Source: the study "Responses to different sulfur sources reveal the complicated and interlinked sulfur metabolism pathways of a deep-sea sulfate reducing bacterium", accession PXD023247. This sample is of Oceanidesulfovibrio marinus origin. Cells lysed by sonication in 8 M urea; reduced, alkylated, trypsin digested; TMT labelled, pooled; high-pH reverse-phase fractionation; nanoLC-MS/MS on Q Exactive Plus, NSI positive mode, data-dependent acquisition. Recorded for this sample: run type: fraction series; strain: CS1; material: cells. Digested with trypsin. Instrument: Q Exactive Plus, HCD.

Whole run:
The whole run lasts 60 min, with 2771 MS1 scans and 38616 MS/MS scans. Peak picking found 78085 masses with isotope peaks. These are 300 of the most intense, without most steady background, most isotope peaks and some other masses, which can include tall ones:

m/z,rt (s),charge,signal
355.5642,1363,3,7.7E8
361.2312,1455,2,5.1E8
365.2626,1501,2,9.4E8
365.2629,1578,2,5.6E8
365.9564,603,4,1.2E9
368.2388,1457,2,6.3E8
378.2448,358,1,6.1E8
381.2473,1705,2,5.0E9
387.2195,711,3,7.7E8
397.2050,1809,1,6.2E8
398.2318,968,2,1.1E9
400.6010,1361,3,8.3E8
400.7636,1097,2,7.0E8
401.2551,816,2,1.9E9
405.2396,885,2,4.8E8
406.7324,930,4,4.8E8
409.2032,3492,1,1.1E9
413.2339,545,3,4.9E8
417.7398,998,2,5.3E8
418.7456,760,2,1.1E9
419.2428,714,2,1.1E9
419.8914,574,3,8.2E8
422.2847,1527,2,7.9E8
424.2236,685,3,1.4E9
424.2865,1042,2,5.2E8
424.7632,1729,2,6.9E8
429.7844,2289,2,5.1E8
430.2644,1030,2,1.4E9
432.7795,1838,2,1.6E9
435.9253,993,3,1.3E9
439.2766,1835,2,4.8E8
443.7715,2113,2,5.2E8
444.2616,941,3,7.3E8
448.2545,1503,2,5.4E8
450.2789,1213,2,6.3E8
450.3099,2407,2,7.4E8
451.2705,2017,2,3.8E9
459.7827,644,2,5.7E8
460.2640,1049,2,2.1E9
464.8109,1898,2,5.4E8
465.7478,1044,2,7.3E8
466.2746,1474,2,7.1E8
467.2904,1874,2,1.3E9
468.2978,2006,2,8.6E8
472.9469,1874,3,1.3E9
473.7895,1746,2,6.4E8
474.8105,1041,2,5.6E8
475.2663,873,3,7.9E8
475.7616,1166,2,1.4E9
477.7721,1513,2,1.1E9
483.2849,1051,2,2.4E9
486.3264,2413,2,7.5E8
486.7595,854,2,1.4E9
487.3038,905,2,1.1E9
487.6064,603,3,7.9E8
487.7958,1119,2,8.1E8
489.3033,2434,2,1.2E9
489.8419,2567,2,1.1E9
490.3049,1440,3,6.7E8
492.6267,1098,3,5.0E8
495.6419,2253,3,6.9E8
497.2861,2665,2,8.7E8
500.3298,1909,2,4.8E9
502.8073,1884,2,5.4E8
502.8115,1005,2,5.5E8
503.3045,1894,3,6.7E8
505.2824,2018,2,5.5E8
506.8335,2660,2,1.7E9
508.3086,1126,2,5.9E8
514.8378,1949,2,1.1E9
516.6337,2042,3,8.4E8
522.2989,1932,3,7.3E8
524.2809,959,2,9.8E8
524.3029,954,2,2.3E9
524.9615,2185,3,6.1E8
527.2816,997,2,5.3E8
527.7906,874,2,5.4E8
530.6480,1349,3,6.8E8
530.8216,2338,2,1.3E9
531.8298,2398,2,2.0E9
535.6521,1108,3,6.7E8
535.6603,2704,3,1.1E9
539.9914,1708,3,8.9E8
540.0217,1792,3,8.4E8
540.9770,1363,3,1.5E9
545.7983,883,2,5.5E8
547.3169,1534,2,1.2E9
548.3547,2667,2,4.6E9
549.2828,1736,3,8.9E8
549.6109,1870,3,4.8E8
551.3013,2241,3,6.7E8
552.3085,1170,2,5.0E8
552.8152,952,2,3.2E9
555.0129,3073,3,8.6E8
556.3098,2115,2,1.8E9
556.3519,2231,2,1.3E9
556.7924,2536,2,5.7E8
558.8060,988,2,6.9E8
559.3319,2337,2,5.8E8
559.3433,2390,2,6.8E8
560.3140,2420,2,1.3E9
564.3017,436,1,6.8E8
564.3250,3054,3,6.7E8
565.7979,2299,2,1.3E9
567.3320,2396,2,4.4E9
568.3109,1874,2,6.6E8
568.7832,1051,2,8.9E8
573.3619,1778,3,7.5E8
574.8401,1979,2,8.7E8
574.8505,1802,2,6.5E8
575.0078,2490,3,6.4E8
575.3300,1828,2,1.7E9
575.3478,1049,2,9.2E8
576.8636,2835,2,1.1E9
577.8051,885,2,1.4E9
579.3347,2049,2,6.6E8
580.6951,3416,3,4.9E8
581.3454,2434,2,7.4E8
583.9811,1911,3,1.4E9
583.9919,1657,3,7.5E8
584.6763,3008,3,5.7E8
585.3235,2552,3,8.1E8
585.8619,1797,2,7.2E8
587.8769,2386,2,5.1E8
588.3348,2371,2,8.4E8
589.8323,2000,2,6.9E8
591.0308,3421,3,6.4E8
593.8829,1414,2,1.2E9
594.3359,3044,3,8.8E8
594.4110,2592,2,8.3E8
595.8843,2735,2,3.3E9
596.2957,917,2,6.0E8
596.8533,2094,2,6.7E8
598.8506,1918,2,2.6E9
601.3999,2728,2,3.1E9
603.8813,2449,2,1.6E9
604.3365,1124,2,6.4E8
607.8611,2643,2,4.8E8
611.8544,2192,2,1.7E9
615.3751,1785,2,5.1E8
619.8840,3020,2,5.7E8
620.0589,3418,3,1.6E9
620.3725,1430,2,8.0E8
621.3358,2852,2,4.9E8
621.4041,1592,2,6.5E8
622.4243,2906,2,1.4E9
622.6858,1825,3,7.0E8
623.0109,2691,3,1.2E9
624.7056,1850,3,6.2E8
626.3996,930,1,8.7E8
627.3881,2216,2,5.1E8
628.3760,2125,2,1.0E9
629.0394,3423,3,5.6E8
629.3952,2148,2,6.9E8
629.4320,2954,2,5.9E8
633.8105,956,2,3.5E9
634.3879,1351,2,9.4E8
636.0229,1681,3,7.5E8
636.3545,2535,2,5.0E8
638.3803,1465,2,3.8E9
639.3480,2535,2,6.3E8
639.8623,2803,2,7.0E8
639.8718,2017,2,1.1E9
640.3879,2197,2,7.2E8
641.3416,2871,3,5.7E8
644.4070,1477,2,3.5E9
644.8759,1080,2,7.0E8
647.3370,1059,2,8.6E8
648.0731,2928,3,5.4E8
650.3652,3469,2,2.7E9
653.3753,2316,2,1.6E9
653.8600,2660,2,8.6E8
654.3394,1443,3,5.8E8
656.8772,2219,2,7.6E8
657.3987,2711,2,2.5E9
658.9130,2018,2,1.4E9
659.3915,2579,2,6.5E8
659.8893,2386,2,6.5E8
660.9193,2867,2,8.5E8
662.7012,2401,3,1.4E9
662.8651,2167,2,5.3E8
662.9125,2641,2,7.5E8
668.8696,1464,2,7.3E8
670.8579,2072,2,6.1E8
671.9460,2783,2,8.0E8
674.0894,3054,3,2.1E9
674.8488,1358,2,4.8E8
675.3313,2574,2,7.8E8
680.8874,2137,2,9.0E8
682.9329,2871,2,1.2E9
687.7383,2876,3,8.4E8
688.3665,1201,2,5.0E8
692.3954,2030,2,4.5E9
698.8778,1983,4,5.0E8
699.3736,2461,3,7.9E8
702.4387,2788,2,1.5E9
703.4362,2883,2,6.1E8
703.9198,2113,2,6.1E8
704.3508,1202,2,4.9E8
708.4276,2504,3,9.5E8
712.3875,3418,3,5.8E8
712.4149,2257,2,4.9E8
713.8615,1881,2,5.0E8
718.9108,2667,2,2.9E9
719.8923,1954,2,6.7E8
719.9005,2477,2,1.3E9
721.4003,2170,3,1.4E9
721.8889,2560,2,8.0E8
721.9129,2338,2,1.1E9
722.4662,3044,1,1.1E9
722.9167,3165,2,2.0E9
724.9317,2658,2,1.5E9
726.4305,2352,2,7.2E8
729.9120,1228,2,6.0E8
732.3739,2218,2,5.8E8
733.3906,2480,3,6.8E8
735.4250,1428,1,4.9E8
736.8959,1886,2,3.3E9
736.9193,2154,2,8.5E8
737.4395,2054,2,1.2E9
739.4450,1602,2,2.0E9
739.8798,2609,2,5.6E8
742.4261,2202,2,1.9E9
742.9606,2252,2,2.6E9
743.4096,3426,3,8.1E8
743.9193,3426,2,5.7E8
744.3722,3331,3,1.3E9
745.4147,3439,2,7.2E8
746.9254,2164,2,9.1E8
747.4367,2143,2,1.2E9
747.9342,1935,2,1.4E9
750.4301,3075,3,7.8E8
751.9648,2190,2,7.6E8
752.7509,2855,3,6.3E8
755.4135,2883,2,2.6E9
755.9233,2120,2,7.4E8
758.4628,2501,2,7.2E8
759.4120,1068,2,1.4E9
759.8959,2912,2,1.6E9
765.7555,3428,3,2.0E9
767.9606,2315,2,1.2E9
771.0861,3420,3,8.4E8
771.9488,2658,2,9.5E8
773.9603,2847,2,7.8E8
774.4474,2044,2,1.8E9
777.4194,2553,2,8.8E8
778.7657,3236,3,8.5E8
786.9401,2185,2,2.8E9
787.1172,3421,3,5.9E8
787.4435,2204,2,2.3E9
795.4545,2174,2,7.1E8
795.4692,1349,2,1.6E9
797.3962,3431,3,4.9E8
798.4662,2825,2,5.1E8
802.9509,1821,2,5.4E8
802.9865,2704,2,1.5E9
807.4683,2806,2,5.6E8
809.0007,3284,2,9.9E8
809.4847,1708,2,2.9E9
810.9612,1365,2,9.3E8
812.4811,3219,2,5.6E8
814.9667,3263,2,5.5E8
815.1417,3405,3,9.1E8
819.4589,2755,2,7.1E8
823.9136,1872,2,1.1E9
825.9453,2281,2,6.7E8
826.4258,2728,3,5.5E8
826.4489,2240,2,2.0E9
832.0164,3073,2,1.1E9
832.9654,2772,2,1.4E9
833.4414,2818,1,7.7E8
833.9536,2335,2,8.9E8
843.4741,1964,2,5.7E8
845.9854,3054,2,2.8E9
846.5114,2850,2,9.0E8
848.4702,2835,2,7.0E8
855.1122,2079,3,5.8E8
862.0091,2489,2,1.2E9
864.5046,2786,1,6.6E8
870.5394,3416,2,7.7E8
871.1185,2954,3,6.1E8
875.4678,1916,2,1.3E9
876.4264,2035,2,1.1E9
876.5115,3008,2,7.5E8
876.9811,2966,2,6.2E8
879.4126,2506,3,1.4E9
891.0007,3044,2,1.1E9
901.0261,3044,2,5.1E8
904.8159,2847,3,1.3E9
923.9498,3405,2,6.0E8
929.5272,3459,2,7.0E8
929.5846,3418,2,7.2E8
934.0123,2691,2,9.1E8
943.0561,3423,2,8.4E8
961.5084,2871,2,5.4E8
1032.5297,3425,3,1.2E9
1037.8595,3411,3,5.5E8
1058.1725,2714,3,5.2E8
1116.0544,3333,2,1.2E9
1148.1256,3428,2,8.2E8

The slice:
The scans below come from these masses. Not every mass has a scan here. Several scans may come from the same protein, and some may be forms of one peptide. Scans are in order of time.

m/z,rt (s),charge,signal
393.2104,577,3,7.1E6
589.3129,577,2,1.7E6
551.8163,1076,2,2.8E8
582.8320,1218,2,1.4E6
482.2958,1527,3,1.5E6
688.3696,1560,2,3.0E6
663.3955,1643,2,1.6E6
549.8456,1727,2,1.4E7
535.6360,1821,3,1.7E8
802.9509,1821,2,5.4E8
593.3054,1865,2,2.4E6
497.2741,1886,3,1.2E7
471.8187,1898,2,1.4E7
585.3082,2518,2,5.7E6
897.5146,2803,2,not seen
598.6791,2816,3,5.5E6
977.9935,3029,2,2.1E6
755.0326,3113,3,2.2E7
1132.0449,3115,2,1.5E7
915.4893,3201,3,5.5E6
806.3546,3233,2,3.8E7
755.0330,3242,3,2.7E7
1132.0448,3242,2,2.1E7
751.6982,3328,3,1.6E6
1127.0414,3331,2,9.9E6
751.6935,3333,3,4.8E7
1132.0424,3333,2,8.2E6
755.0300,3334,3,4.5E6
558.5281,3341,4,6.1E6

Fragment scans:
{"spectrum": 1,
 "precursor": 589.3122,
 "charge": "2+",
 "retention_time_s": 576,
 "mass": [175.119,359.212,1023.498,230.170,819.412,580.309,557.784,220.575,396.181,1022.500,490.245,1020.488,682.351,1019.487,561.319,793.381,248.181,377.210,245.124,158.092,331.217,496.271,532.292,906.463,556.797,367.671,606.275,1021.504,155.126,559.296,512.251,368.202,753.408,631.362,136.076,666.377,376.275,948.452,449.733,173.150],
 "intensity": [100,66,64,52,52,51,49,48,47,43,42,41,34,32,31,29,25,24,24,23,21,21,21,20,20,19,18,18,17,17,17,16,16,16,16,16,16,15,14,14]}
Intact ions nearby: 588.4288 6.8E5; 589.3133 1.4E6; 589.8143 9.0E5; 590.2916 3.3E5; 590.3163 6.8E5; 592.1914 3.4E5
Proposed sequence: [TMT6plex]-EHGLSYSR, very high
Matched peaks: 136.076 (immonium Y), 158.092 (y1-17), 175.119 (y1), 230.170 (intact tag), 245.124 (y2-17), 331.217 (a1), 359.212 (b1), 368.202 (b5-18^2), 377.210 (b5^2), 449.733 (b6-18^2), 496.271 (b2), 512.251 (y4), 580.309 (precursor-18^2), 666.377 (b4), 682.351 (y6), 753.408 (b5), 819.412 (y7)

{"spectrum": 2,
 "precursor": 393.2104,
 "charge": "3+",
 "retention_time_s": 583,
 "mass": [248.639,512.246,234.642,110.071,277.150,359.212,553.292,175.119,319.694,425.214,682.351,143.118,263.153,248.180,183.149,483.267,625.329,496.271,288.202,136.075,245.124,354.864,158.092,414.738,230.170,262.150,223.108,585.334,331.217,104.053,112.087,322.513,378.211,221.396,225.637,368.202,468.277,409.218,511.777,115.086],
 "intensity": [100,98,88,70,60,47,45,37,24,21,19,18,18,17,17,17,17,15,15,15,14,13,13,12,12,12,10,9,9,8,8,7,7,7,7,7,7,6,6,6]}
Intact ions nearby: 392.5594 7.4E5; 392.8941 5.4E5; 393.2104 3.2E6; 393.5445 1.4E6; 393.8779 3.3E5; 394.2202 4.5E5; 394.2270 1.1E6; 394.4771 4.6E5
Same neutral mass as scan 1, at another charge and at about the same time. The peaks in common include that scan's b1, b2, y1, y4 and y6.
Proposed sequence: [TMT6plex]-EHGLSYSR, very high
Matched peaks: 110.071 (immonium H), 112.087 (immonium R-17), 136.075 (immonium Y), 158.092 (y1-17), 175.119 (y1), 230.170 (intact tag), 245.124 (y2-17), 248.639 (b2^2), 262.150 (y2), 277.150 (b3^2), 331.217 (a1), 359.212 (b1), 368.202 (b5-18^2), 425.214 (y3), 468.277 (a2), 496.271 (b2), 512.246 (y4), 553.292 (b3), 625.329 (y5), 682.351 (y6)

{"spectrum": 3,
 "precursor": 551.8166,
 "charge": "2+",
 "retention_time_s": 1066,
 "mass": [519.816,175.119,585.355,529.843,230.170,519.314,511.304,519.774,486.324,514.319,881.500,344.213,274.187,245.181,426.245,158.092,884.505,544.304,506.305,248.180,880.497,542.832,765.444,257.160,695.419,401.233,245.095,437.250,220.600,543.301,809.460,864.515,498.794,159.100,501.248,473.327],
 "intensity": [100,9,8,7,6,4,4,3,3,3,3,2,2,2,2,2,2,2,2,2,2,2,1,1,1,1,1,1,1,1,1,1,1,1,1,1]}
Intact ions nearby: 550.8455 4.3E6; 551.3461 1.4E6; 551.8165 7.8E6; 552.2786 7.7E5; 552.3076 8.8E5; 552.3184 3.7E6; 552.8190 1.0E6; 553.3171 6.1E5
Proposed sequence: [TMT6plex]-NGIAPM[Oxidation]VR, very high
Matched peaks: 158.092 (y1-17), 175.119 (y1), 230.170 (intact tag), 257.160 (y2-17), 274.187 (y2), 344.213 (b1), 401.233 (b2), 486.324 (a3), 501.248 (y4-17), 514.319 (b3), 519.816 (precursor-64^2), 543.301 (precursor-17^2), 585.355 (b4), 695.419 (y7-64), 765.444 (b6-64), 864.515 (b7-64)

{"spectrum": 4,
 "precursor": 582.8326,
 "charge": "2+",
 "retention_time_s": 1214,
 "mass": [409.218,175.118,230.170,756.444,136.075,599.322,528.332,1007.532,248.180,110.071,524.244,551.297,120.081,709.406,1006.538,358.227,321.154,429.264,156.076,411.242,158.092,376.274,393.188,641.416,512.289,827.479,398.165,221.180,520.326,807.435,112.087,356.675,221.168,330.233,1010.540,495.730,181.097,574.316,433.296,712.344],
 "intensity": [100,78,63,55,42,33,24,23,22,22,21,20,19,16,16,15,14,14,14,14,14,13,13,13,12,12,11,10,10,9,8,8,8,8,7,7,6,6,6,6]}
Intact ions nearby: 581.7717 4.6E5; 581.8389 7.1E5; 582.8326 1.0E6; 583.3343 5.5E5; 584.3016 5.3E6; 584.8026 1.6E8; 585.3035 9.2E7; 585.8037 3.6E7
Proposed sequence: [TMT6plex]-QELVGAYR, moderate
Matched peaks: 112.087 (immonium R-17), 136.075 (immonium Y), 158.092 (y1-17), 175.118 (y1), 230.170 (intact tag), 321.154 (y2-17), 330.233 (a1), 358.227 (b1), 409.218 (y3), 574.316 (precursor-17^2), 756.444 (b5), 807.435 (y7), 827.479 (b6)

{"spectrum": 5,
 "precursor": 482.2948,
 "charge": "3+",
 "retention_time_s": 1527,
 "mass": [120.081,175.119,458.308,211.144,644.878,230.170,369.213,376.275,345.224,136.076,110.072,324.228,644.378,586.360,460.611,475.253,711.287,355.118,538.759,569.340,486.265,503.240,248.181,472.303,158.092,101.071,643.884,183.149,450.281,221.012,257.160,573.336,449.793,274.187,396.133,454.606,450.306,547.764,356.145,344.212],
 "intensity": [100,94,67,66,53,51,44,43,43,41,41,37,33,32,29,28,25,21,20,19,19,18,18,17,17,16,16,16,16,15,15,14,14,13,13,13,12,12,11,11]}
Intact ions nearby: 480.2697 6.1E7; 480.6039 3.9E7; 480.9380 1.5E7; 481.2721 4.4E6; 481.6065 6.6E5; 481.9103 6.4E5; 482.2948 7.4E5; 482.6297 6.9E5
Proposed sequence: not identified

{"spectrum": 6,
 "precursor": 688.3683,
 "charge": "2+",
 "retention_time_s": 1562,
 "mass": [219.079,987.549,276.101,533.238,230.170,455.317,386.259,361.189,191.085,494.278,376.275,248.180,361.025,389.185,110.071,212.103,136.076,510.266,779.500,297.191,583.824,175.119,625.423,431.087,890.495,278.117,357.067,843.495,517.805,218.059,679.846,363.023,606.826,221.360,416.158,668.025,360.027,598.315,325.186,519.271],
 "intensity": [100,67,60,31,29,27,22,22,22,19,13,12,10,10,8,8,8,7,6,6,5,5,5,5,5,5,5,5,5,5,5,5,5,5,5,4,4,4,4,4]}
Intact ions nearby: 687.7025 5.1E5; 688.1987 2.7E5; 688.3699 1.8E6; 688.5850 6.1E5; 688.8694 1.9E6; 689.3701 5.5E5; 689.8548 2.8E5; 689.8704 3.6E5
Proposed sequence: M[Oxidation]AGLPK[TMT6plex]PTGC[Carbamidomethyl]V, very high
Matched peaks: 191.085 (a2), 212.103 (b3-64), 218.059 (internal GC[Carbamidomethyl]), 219.079 (b2), 230.170 (intact tag), 276.101 (b3), 278.117 (y2), 325.186 (b4-64), 361.189 (a4), 389.185 (b4), 416.158 (internal PTGC[Carbamidomethyl]), 455.317 (internal PK[TMT6plex]), 494.278 (y7^2), 533.238 (y5), 625.423 (internal GLPK[TMT6plex]), 779.500 (b6-64), 843.495 (b6), 890.495 (y6), 987.549 (y7)

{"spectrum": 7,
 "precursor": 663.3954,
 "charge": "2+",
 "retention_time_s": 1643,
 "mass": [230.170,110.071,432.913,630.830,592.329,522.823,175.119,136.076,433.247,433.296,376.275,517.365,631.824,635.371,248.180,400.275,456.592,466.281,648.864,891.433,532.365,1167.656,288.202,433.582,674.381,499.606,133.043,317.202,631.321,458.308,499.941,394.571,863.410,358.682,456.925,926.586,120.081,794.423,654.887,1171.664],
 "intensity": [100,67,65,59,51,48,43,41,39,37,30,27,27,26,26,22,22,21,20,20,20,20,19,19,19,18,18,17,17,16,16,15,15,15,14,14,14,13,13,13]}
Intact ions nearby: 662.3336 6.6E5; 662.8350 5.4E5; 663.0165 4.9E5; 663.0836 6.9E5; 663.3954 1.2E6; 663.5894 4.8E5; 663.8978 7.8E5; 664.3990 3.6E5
Proposed sequence: [TMT6plex]-SYSNIVGK[TMT6plex], very high
Matched peaks: 136.076 (immonium Y), 230.170 (intact tag), 317.202 (b1), 376.275 (y1), 433.296 (y2), 532.365 (y3), 654.887 (precursor-17^2), 794.423 (b5)

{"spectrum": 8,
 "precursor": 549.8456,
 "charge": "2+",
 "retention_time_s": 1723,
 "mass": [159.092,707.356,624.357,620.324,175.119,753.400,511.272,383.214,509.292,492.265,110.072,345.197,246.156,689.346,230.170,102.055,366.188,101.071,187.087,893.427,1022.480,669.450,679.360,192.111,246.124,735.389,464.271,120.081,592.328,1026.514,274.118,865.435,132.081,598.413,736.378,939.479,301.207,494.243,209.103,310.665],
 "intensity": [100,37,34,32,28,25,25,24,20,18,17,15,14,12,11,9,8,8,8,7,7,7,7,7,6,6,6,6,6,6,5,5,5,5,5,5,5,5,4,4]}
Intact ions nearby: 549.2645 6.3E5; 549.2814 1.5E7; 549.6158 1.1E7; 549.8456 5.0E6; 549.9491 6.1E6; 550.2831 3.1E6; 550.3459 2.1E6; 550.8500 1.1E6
Proposed sequence: [TMT6plex]-ALLAAPTGR, high
Matched peaks: 175.119 (y1), 230.170 (intact tag), 301.207 (b1), 598.413 (b4), 669.450 (b5)
Likely also present: [TMT6plex]-DFQSWELQHAR [z=3] - 246.156 (y2), 383.214 (y3), 492.265 (b2), 511.272 (y4), 620.324 (b3), 624.357 (y5), 707.356 (b4), 753.400 (y6), 939.479 (y7), 1022.480 (b6), 1026.514 (y8)

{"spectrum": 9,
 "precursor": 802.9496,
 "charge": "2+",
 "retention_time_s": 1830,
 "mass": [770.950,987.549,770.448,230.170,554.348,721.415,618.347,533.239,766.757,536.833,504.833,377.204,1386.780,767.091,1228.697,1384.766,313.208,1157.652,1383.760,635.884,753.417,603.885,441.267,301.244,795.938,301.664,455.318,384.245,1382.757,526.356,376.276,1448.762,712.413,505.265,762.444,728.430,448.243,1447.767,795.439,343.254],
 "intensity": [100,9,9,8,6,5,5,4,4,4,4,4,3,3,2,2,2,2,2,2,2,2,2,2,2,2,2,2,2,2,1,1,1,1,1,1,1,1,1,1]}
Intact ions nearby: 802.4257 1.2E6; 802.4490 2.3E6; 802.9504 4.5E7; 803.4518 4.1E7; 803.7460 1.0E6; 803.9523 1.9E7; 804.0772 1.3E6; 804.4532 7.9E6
Compared with scan 6, the neutral mass is about 229.16 Da heavier. The peaks in common include scan 6's y5 and y7. Moved by the same mass: scan 6's b2 to 448.243, b3 to 505.265, b4 to 618.347.
Proposed sequence: [TMT6plex]-M[Oxidation]AGLPK[TMT6plex]PTGC[Carbamidomethyl]V, very high
Matched peaks: 230.170 (intact tag), 377.204 (b1), 384.245 (b2-64), 441.267 (b3-64), 448.243 (b2), 505.265 (b3), 533.239 (y5), 536.833 (b6^2), 554.348 (b4-64), 618.347 (b4), 635.884 (b8^2), 770.950 (precursor-64^2), 987.549 (y7), 1157.652 (y9), 1228.697 (y10)

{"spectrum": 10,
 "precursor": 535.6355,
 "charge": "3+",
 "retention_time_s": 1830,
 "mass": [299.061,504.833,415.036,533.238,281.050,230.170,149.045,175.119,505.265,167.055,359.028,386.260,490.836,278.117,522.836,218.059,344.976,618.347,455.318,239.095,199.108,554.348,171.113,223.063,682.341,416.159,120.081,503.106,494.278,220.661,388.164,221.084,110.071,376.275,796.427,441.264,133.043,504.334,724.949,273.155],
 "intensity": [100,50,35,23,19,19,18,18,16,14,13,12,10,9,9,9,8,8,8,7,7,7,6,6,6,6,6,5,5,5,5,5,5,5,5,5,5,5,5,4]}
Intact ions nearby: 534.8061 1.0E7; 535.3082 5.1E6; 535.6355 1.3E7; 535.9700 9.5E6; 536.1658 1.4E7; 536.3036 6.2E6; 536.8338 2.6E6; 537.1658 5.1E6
The same neutral mass as scan 9, at another charge and at about the same time. Recurring here: that scan's b3, b4 and y5.
Proposed sequence: [TMT6plex]-M[Oxidation]AGLPK[TMT6plex]PTGC[Carbamidomethyl]V, high
Matched peaks: 133.043 (immonium C(cam)), 230.170 (intact tag), 278.117 (y2), 441.264 (b3-64), 494.278 (y7^2), 505.265 (b3), 533.238 (y5), 554.348 (b4-64), 618.347 (b4)

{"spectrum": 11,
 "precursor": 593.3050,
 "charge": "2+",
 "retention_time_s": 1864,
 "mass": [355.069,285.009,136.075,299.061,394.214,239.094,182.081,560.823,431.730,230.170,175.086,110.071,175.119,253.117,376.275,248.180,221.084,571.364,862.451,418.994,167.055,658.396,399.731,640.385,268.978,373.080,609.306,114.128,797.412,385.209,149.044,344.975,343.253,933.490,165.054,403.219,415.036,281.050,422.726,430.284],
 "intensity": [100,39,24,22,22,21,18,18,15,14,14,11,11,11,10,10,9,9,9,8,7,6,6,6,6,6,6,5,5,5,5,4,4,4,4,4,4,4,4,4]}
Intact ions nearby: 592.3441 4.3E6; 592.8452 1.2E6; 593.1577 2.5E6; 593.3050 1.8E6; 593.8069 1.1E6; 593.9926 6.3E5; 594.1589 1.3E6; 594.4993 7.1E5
Proposed sequence: [TMT6plex]-VLESM[Oxidation]GAAY, very high
Matched peaks: 136.075 (immonium Y), 182.081 (y1), 230.170 (intact tag), 253.117 (y2), 571.364 (b3), 640.385 (b4-18), 658.396 (b4), 862.451 (b6), 933.490 (b7)

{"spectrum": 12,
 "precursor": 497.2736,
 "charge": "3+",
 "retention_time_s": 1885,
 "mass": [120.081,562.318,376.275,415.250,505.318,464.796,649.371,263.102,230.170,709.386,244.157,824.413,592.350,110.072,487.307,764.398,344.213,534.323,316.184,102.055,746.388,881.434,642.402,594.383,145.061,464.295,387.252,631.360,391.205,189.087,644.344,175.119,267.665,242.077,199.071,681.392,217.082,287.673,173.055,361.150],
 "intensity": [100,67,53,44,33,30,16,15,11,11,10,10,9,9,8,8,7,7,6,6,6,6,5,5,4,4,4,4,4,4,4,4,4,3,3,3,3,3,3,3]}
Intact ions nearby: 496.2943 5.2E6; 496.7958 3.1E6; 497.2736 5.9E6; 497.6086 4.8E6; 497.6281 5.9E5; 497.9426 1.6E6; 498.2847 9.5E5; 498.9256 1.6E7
Proposed sequence: [TMT6plex]-MVPAPDGSEK[TMT6plex] at M+1, moderate
Matched peaks: 102.055 (immonium E), 230.170 (intact tag), 244.157 (y2-18^2), 287.673 (y3-18^2), 316.184 (y4-18^2), 376.275 (y1), 487.307 (y2-18), 505.318 (y2), 592.350 (y3), 631.360 (y4-18), 649.371 (y4), 746.388 (y5-18), 764.398 (y5)

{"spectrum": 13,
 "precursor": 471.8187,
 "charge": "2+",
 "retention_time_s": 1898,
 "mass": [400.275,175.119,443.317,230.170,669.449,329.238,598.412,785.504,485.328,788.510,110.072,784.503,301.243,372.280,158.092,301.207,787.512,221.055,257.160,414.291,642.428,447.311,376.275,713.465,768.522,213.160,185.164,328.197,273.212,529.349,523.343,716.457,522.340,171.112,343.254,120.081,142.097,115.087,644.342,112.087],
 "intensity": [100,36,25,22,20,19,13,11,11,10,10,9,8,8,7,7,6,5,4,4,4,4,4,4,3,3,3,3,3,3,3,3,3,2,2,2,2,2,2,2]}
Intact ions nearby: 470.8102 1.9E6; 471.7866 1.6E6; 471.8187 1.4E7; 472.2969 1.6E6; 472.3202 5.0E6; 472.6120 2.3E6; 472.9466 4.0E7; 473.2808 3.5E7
Proposed sequence: [TMT6plex]-ALAIAVR, very high
Matched peaks: 112.087 (immonium R-17), 158.092 (y1-17), 175.119 (y1), 230.170 (intact tag), 257.160 (y2-17), 273.212 (a1), 301.207 (b1), 328.197 (y3-17), 414.291 (b2), 485.328 (b3), 529.349 (y5), 598.412 (b4), 642.428 (y6), 669.449 (b5), 768.522 (b6)

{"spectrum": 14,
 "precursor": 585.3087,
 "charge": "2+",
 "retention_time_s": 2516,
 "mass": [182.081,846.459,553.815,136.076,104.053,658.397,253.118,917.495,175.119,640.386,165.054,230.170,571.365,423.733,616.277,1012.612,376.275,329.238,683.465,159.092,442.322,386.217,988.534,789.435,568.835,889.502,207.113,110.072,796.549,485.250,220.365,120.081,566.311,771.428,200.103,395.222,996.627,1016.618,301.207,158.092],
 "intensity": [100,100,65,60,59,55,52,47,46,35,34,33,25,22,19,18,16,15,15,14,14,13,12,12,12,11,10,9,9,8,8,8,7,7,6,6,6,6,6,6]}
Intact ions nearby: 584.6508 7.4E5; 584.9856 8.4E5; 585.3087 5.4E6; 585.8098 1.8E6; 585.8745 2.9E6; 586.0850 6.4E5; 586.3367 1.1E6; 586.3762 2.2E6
Against scan 11, the neutral mass is about 15.99 Da lighter. Recurring here: scan 11's b3, b4, y1 and y2. Moved by the same mass: that scan's b6 to 846.459, b7 to 917.495.
Proposed sequence: [TMT6plex]-VLESMGAAY, very high
Matched peaks: 104.053 (immonium M), 136.076 (immonium Y), 182.081 (y1), 200.103 (internal GAA), 230.170 (intact tag), 253.118 (y2), 329.238 (b1), 442.322 (b2), 571.365 (b3), 640.386 (b4-18), 658.397 (b4), 771.428 (b5-18), 789.435 (b5), 846.459 (b6), 889.502 (a7), 917.495 (b7), 988.534 (b8)

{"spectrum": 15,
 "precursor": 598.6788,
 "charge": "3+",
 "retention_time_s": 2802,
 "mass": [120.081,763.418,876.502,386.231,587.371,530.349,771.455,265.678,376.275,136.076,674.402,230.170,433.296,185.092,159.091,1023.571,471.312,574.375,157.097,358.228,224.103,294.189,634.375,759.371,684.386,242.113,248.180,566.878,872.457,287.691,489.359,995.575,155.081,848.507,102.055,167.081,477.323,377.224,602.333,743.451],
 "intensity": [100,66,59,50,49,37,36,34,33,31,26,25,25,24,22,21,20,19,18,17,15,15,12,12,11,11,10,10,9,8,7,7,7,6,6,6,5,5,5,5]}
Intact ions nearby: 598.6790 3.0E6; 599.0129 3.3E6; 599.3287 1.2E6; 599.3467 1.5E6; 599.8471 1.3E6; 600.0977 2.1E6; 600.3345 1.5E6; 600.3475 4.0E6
Proposed sequence: [TMT6plex]-QIYELFPSGPGK[TMT6plex], very high
Matched peaks: 102.055 (immonium E), 120.081 (immonium F), 136.076 (immonium Y), 155.081 (internal GP), 157.097 (internal PS-28), 167.081 (internal PS-18), 185.092 (internal PS), 224.103 (internal PSG-18), 230.170 (intact tag), 242.113 (internal PSG), 265.678 (y3^2), 294.189 (y4^2), 358.228 (b1), 376.275 (y1), 377.224 (y6-18^2), 386.231 (y6^2), 433.296 (y2), 471.312 (b2), 530.349 (y3), 587.371 (y4), 634.375 (b3), 674.402 (y5), 763.418 (b4), 771.455 (y6), 848.507 (a5), 876.502 (b5), 995.575 (a6), 1023.571 (b6)

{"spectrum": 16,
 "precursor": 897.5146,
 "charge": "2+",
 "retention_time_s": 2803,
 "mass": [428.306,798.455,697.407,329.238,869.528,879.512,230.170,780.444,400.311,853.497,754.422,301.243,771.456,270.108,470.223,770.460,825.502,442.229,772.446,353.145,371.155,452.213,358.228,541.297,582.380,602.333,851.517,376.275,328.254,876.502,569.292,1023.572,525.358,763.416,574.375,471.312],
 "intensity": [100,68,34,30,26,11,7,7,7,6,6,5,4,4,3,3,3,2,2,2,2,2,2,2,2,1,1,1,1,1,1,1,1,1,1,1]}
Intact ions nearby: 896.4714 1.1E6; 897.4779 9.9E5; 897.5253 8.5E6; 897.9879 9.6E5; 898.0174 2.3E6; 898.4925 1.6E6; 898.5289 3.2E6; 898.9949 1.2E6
The same neutral mass as scan 15, in a different charge state and at about the same time. Recurring here: that scan's b1, b2, b4, b5, b6, y1 and y6.
Proposed sequence: [TMT6plex]-QIYELFPSGPGK[TMT6plex], high
Matched peaks: 230.170 (intact tag), 358.228 (b1), 376.275 (y1), 471.312 (b2), 754.422 (y6-17), 763.416 (b4), 771.456 (y6), 876.502 (b5), 1023.572 (b6)

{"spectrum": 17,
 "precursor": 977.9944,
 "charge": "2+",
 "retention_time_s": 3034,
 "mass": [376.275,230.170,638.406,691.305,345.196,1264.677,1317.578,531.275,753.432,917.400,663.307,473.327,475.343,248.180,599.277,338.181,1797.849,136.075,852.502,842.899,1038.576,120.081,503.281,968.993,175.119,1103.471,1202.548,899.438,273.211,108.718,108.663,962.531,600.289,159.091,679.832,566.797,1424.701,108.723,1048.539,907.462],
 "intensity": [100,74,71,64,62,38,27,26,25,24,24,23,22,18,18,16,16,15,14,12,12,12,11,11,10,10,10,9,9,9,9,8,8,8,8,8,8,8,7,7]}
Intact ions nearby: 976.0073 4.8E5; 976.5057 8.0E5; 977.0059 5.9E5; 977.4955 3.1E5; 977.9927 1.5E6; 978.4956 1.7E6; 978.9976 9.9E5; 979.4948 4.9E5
Proposed sequence: [TMT6plex]-DWC[Carbamidomethyl]PEWVDYVK[TMT6plex], very high
Matched peaks: 136.075 (immonium Y), 159.091 (immonium W), 230.170 (intact tag), 345.196 (b1), 376.275 (y1), 475.343 (y2), 503.281 (a2), 531.275 (b2), 638.406 (y3), 663.307 (a3), 691.305 (b3), 753.432 (y4), 852.502 (y5), 917.400 (b5), 968.993 (precursor-18^2), 1038.576 (y6), 1103.471 (b6), 1202.548 (b7), 1264.677 (y8), 1317.578 (b8), 1424.701 (y9)

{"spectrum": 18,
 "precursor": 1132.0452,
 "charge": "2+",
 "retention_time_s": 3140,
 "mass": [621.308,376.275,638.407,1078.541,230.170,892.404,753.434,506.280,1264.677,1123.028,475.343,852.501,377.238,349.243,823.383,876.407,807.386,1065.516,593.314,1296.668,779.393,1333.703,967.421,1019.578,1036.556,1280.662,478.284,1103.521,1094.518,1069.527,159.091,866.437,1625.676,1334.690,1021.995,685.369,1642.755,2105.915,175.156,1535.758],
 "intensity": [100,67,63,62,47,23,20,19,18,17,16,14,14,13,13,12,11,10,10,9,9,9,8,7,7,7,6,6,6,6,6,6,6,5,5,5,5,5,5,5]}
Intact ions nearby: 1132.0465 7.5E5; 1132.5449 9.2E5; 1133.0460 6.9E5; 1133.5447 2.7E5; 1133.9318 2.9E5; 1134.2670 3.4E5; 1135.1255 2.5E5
Against scan 17, this peptide measures about 308.10 Da heavier. Shared peaks include scan 17's y1, y2, y3, y4 and y5. Moved by the same mass: that scan's b8 to 1625.676 (b10 here).
Proposed sequence: [TMT6plex]-FEDWC[Carbamidomethyl]PEW[Dioxidation]VDYVK[TMT6plex], high
Matched peaks: 159.091 (immonium W), 230.170 (intact tag), 349.243 (a1), 376.275 (y1), 377.238 (b1), 475.343 (y2), 478.284 (a2), 506.280 (b2), 593.314 (a3), 621.308 (b3), 638.407 (y3), 753.434 (y4), 779.393 (a4), 807.386 (b4), 852.501 (y5), 967.421 (b5), 1123.028 (precursor-18^2), 1296.668 (y8), 1625.676 (b10)

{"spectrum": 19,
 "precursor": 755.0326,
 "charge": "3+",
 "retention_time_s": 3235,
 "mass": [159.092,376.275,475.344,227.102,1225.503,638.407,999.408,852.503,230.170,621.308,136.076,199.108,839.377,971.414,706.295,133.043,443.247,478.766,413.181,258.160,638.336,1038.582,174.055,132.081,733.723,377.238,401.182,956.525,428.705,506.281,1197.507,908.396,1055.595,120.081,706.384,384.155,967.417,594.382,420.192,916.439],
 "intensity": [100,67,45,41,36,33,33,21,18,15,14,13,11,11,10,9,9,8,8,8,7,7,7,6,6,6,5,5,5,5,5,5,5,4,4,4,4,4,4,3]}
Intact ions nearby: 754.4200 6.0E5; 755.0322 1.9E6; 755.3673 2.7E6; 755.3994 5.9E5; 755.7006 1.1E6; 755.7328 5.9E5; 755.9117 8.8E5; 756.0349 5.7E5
The same neutral mass as scan 18, in a different charge state, but 2 min later. A modification may sit on another residue here, which would move the fragments between the two sites. The peaks in common include that scan's b1, b2, b3, y1, y2, y3 and y5.
Proposed sequence: [TMT6plex]-FEDW[Dioxidation]C[Carbamidomethyl]PEWVDYVK[TMT6plex], high
Matched peaks: 120.081 (immonium F), 133.043 (immonium C(cam)), 136.076 (immonium Y), 159.092 (immonium W), 199.108 (internal PE-28), 227.102 (internal PE), 230.170 (intact tag), 376.275 (y1), 377.238 (b1), 401.182 (internal WVD), 413.181 (internal PEW), 475.344 (y2), 506.281 (b2), 621.308 (b3), 638.407 (y3), 839.377 (b4), 852.503 (y5), 971.414 (a5), 999.408 (b5), 1038.582 (y6), 1197.507 (a7), 1225.503 (b7)

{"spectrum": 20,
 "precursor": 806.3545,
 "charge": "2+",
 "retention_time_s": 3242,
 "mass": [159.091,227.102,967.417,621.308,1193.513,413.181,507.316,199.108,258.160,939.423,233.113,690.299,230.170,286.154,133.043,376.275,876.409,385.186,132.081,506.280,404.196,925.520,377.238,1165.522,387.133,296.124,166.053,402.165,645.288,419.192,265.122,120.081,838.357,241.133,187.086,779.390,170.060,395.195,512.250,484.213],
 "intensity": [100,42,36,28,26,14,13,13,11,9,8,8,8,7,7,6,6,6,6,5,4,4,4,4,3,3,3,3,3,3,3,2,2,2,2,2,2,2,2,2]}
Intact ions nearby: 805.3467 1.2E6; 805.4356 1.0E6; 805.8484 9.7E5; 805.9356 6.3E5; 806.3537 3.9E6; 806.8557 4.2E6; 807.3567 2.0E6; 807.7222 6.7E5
Relative to scan 18, this peptide measures about 651.38 Da lighter. The peaks in common include that scan's b1, b2, b3 and b5. Shifted by that mass: scan 18's y8 to 645.288 (y5 here).
Proposed sequence: [TMT6plex]-FEDWC[Carbamidomethyl]PEWVD, very high
Matched peaks: 120.081 (immonium F), 133.043 (immonium C(cam)), 159.091 (immonium W), 199.108 (internal PE-28), 227.102 (internal PE), 230.170 (intact tag), 233.113 (y2), 258.160 (internal WV-28), 286.154 (internal WV), 377.238 (b1), 387.133 (internal C[Carbamidomethyl]PE), 413.181 (internal PEW), 419.192 (y3), 506.280 (b2), 512.250 (internal PEWV), 621.308 (b3), 645.288 (y5), 939.423 (a5), 967.417 (b5), 1165.522 (a7), 1193.513 (b7)

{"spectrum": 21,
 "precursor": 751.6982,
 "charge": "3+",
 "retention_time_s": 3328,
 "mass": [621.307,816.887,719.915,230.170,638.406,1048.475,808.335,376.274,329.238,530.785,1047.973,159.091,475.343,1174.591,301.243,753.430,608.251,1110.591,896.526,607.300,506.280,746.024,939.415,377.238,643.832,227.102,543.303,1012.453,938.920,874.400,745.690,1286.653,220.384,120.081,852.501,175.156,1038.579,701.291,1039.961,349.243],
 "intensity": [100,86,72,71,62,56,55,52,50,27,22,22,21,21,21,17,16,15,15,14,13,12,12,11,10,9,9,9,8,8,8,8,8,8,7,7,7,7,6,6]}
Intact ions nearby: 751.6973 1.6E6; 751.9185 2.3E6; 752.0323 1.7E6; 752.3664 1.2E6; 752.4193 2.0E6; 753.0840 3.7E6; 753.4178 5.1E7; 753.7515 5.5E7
Proposed sequence: none found

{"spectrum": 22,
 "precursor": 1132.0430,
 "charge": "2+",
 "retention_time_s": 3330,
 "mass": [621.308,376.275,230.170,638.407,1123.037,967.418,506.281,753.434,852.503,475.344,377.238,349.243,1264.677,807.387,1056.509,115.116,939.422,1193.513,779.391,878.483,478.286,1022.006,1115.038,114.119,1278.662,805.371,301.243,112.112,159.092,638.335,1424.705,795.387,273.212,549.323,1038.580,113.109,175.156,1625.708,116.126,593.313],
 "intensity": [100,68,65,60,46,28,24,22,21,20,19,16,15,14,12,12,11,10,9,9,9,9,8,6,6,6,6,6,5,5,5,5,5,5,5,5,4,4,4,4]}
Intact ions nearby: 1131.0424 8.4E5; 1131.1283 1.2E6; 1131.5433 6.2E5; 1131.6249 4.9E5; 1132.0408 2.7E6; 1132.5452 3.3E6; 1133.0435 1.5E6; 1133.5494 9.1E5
Same precursor as scan 18, but 3 min later. Recurring here: scan 18's b3, b4, b5, y1, y2, y3, y4 and y5.
Proposed sequence: [TMT6plex]-FEDWC[Carbamidomethyl]PEW[Dioxidation]VDYVK[TMT6plex], high
Matched peaks: 159.092 (immonium W), 230.170 (intact tag), 349.243 (a1), 376.275 (y1), 377.238 (b1), 475.344 (y2), 478.286 (a2), 506.281 (b2), 593.313 (a3), 621.308 (b3), 638.407 (y3), 753.434 (y4), 779.391 (a4), 807.387 (b4), 852.503 (y5), 939.422 (a5), 967.418 (b5), 1123.037 (precursor-18^2), 1193.513 (b7), 1278.662 (y8-18)

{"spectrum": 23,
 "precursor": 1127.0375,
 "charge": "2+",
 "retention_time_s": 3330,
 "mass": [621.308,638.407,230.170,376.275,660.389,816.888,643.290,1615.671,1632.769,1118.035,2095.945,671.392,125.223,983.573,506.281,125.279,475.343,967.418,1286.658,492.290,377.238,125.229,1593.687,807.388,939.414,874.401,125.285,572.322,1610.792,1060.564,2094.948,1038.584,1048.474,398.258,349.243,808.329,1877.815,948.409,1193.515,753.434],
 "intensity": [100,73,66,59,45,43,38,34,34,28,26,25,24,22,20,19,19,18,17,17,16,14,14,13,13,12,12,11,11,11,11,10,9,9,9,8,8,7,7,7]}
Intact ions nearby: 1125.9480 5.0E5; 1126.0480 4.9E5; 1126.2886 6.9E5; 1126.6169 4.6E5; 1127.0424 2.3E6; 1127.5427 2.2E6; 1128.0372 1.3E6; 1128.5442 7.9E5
Relative to scan 22, this peptide measures about 10.01 Da lighter. Shared peaks include scan 22's b2, b3, b4, b5, b7, y1, y2 and y3.
Proposed sequence: [TMT6plex]-FEDWC[Carbamidomethyl]PEWVDYVK[TMT6plex] with a sodium ion in place of a proton (+21.982 Da) (unlocalised), high
Matched peaks: 230.170 (intact tag), 349.243 (a1), 376.275 (y1), 377.238 (b1), 475.343 (y2), 506.281 (b2), 621.308 (b3), 638.407 (y3), 807.388 (b4), 816.888 (y10^2), 874.401 (y11^2), 967.418 (b5), 1060.564 (y6), 1118.035 (precursor-18^2), 1193.515 (b7), 1286.658 (y8), 1615.671 (b10), 1632.769 (y10), 1877.815 (b12)

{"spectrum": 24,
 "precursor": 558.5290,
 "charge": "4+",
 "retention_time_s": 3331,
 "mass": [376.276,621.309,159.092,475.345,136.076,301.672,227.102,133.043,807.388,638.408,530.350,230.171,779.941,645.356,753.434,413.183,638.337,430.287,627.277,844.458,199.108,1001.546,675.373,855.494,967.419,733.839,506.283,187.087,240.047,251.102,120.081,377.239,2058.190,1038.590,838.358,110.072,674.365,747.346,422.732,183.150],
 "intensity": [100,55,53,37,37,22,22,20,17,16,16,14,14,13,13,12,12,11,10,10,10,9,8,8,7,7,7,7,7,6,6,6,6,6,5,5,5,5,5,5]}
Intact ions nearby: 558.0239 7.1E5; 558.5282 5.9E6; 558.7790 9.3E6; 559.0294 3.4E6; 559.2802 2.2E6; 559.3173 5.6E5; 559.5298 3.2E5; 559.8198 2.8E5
Relative to scan 23, this peptide measures about 21.97 Da lighter. Recurring here: that scan's b1, b2, b3, b4, b5, y1, y2 and y3. Shifted by that mass: that scan's y6 to 1038.590.
Proposed sequence: [TMT6plex]-FEDWC[Carbamidomethyl]PEWVDYVK[TMT6plex], very high
Matched peaks: 120.081 (immonium F), 133.043 (immonium C(cam)), 136.076 (immonium Y), 159.092 (immonium W), 199.108 (internal PE-28), 227.102 (internal PE), 230.171 (intact tag), 376.276 (y1), 377.239 (b1), 413.183 (internal PEW), 475.345 (y2), 506.283 (b2), 621.309 (b3), 627.277 (internal PEWVD), 638.408 (y3), 753.434 (y4), 807.388 (b4), 967.419 (b5), 1038.590 (y6)

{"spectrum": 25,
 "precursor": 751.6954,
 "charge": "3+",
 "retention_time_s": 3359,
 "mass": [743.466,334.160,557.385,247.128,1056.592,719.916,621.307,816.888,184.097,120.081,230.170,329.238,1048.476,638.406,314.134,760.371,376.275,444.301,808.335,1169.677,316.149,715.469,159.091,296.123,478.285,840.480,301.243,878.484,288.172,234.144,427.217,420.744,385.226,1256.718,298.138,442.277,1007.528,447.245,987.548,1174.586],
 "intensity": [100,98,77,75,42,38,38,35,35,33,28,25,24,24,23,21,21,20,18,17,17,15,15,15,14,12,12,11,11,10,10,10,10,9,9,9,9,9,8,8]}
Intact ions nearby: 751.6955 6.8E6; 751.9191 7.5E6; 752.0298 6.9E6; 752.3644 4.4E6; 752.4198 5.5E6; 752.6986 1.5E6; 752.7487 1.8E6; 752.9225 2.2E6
Proposed sequence: no confident match

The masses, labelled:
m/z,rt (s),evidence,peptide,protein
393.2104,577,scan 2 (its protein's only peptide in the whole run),[TMT6plex]-EHGLSYSR,rplT (rests on one peptide)
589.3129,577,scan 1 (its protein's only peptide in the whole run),[TMT6plex]-EHGLSYSR,rplT (rests on one peptide)
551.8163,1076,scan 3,[TMT6plex]-NGIAPM[Oxidation]VR,tusE
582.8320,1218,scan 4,[TMT6plex]-QELVGAYR (uncertain),"Lysophospholipid acyltransferase family protein (A0ABX6NH81), if the peptide is right"
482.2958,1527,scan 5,unknown,-
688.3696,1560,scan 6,M[Oxidation]AGLPK[TMT6plex]PTGC[Carbamidomethyl]V,tusE
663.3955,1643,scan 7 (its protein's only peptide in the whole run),[TMT6plex]-SYSNIVGK[TMT6plex],Sigma-54-dependent Fis family transcriptional regulator (A0ABX6NLL5) (rests on one peptide)
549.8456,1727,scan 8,[TMT6plex]-ALLAAPTGR,ATP-dependent RecD-like DNA helicase (A0A6P1ZDU4)
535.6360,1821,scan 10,[TMT6plex]-M[Oxidation]AGLPK[TMT6plex]PTGC[Carbamidomethyl]V,tusE
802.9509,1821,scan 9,[TMT6plex]-M[Oxidation]AGLPK[TMT6plex]PTGC[Carbamidomethyl]V,tusE
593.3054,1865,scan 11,[TMT6plex]-VLESM[Oxidation]GAAY,Lysophospholipid acyltransferase family protein (A0ABX6NH81)
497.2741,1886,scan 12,[TMT6plex]-MVPAPDGSEK[TMT6plex] at M+1 (uncertain),-
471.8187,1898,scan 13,[TMT6plex]-ALAIAVR,ATP-dependent RecD-like DNA helicase (A0A6P1ZDU4)
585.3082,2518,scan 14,[TMT6plex]-VLESMGAAY,Lysophospholipid acyltransferase family protein (A0ABX6NH81)
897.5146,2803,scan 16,[TMT6plex]-QIYELFPSGPGK[TMT6plex],tusE
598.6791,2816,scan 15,[TMT6plex]-QIYELFPSGPGK[TMT6plex],tusE
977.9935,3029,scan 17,[TMT6plex]-DWC[Carbamidomethyl]PEWVDYVK[TMT6plex],tusE
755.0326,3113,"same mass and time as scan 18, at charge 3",[TMT6plex]-FEDWC[Carbamidomethyl]PEW[Dioxidation]VDYVK[TMT6plex],tusE
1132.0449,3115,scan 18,[TMT6plex]-FEDWC[Carbamidomethyl]PEW[Dioxidation]VDYVK[TMT6plex],tusE
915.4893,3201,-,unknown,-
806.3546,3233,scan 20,[TMT6plex]-FEDWC[Carbamidomethyl]PEWVD,tusE
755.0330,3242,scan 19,[TMT6plex]-FEDW[Dioxidation]C[Carbamidomethyl]PEWVDYVK[TMT6plex],tusE
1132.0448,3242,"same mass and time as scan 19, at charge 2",[TMT6plex]-FEDW[Dioxidation]C[Carbamidomethyl]PEWVDYVK[TMT6plex],tusE
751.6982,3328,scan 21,unknown,-
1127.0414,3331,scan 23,[TMT6plex]-FEDWC[Carbamidomethyl]PEWVDYVK[TMT6plex] + a sodium ion in place of a proton (+21.982 Da) (site open),tusE
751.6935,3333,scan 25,unknown,-
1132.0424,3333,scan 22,[TMT6plex]-FEDWC[Carbamidomethyl]PEW[Dioxidation]VDYVK[TMT6plex],tusE
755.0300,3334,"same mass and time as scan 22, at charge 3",[TMT6plex]-FEDWC[Carbamidomethyl]PEW[Dioxidation]VDYVK[TMT6plex],tusE
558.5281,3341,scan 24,[TMT6plex]-FEDWC[Carbamidomethyl]PEWVDYVK[TMT6plex],tusE

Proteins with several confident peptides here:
- Scans 3, 6, 9, 10, 15, 16, 17, 18, 19, 20, 22, 23 and 24: 6 peptides of Sulfite reductase (tusE, A0A6P1ZFL0). These scans cover residues 22-34, 60-67, 79-90 and 95-105 of its 105 residues.
- Scans 8 and 13: 2 peptides of ATP-dependent RecD-like DNA helicase (DQK91_14530, A0A6P1ZDU4). These scans cover residues 390-398 and 718-724 of its 746 residues.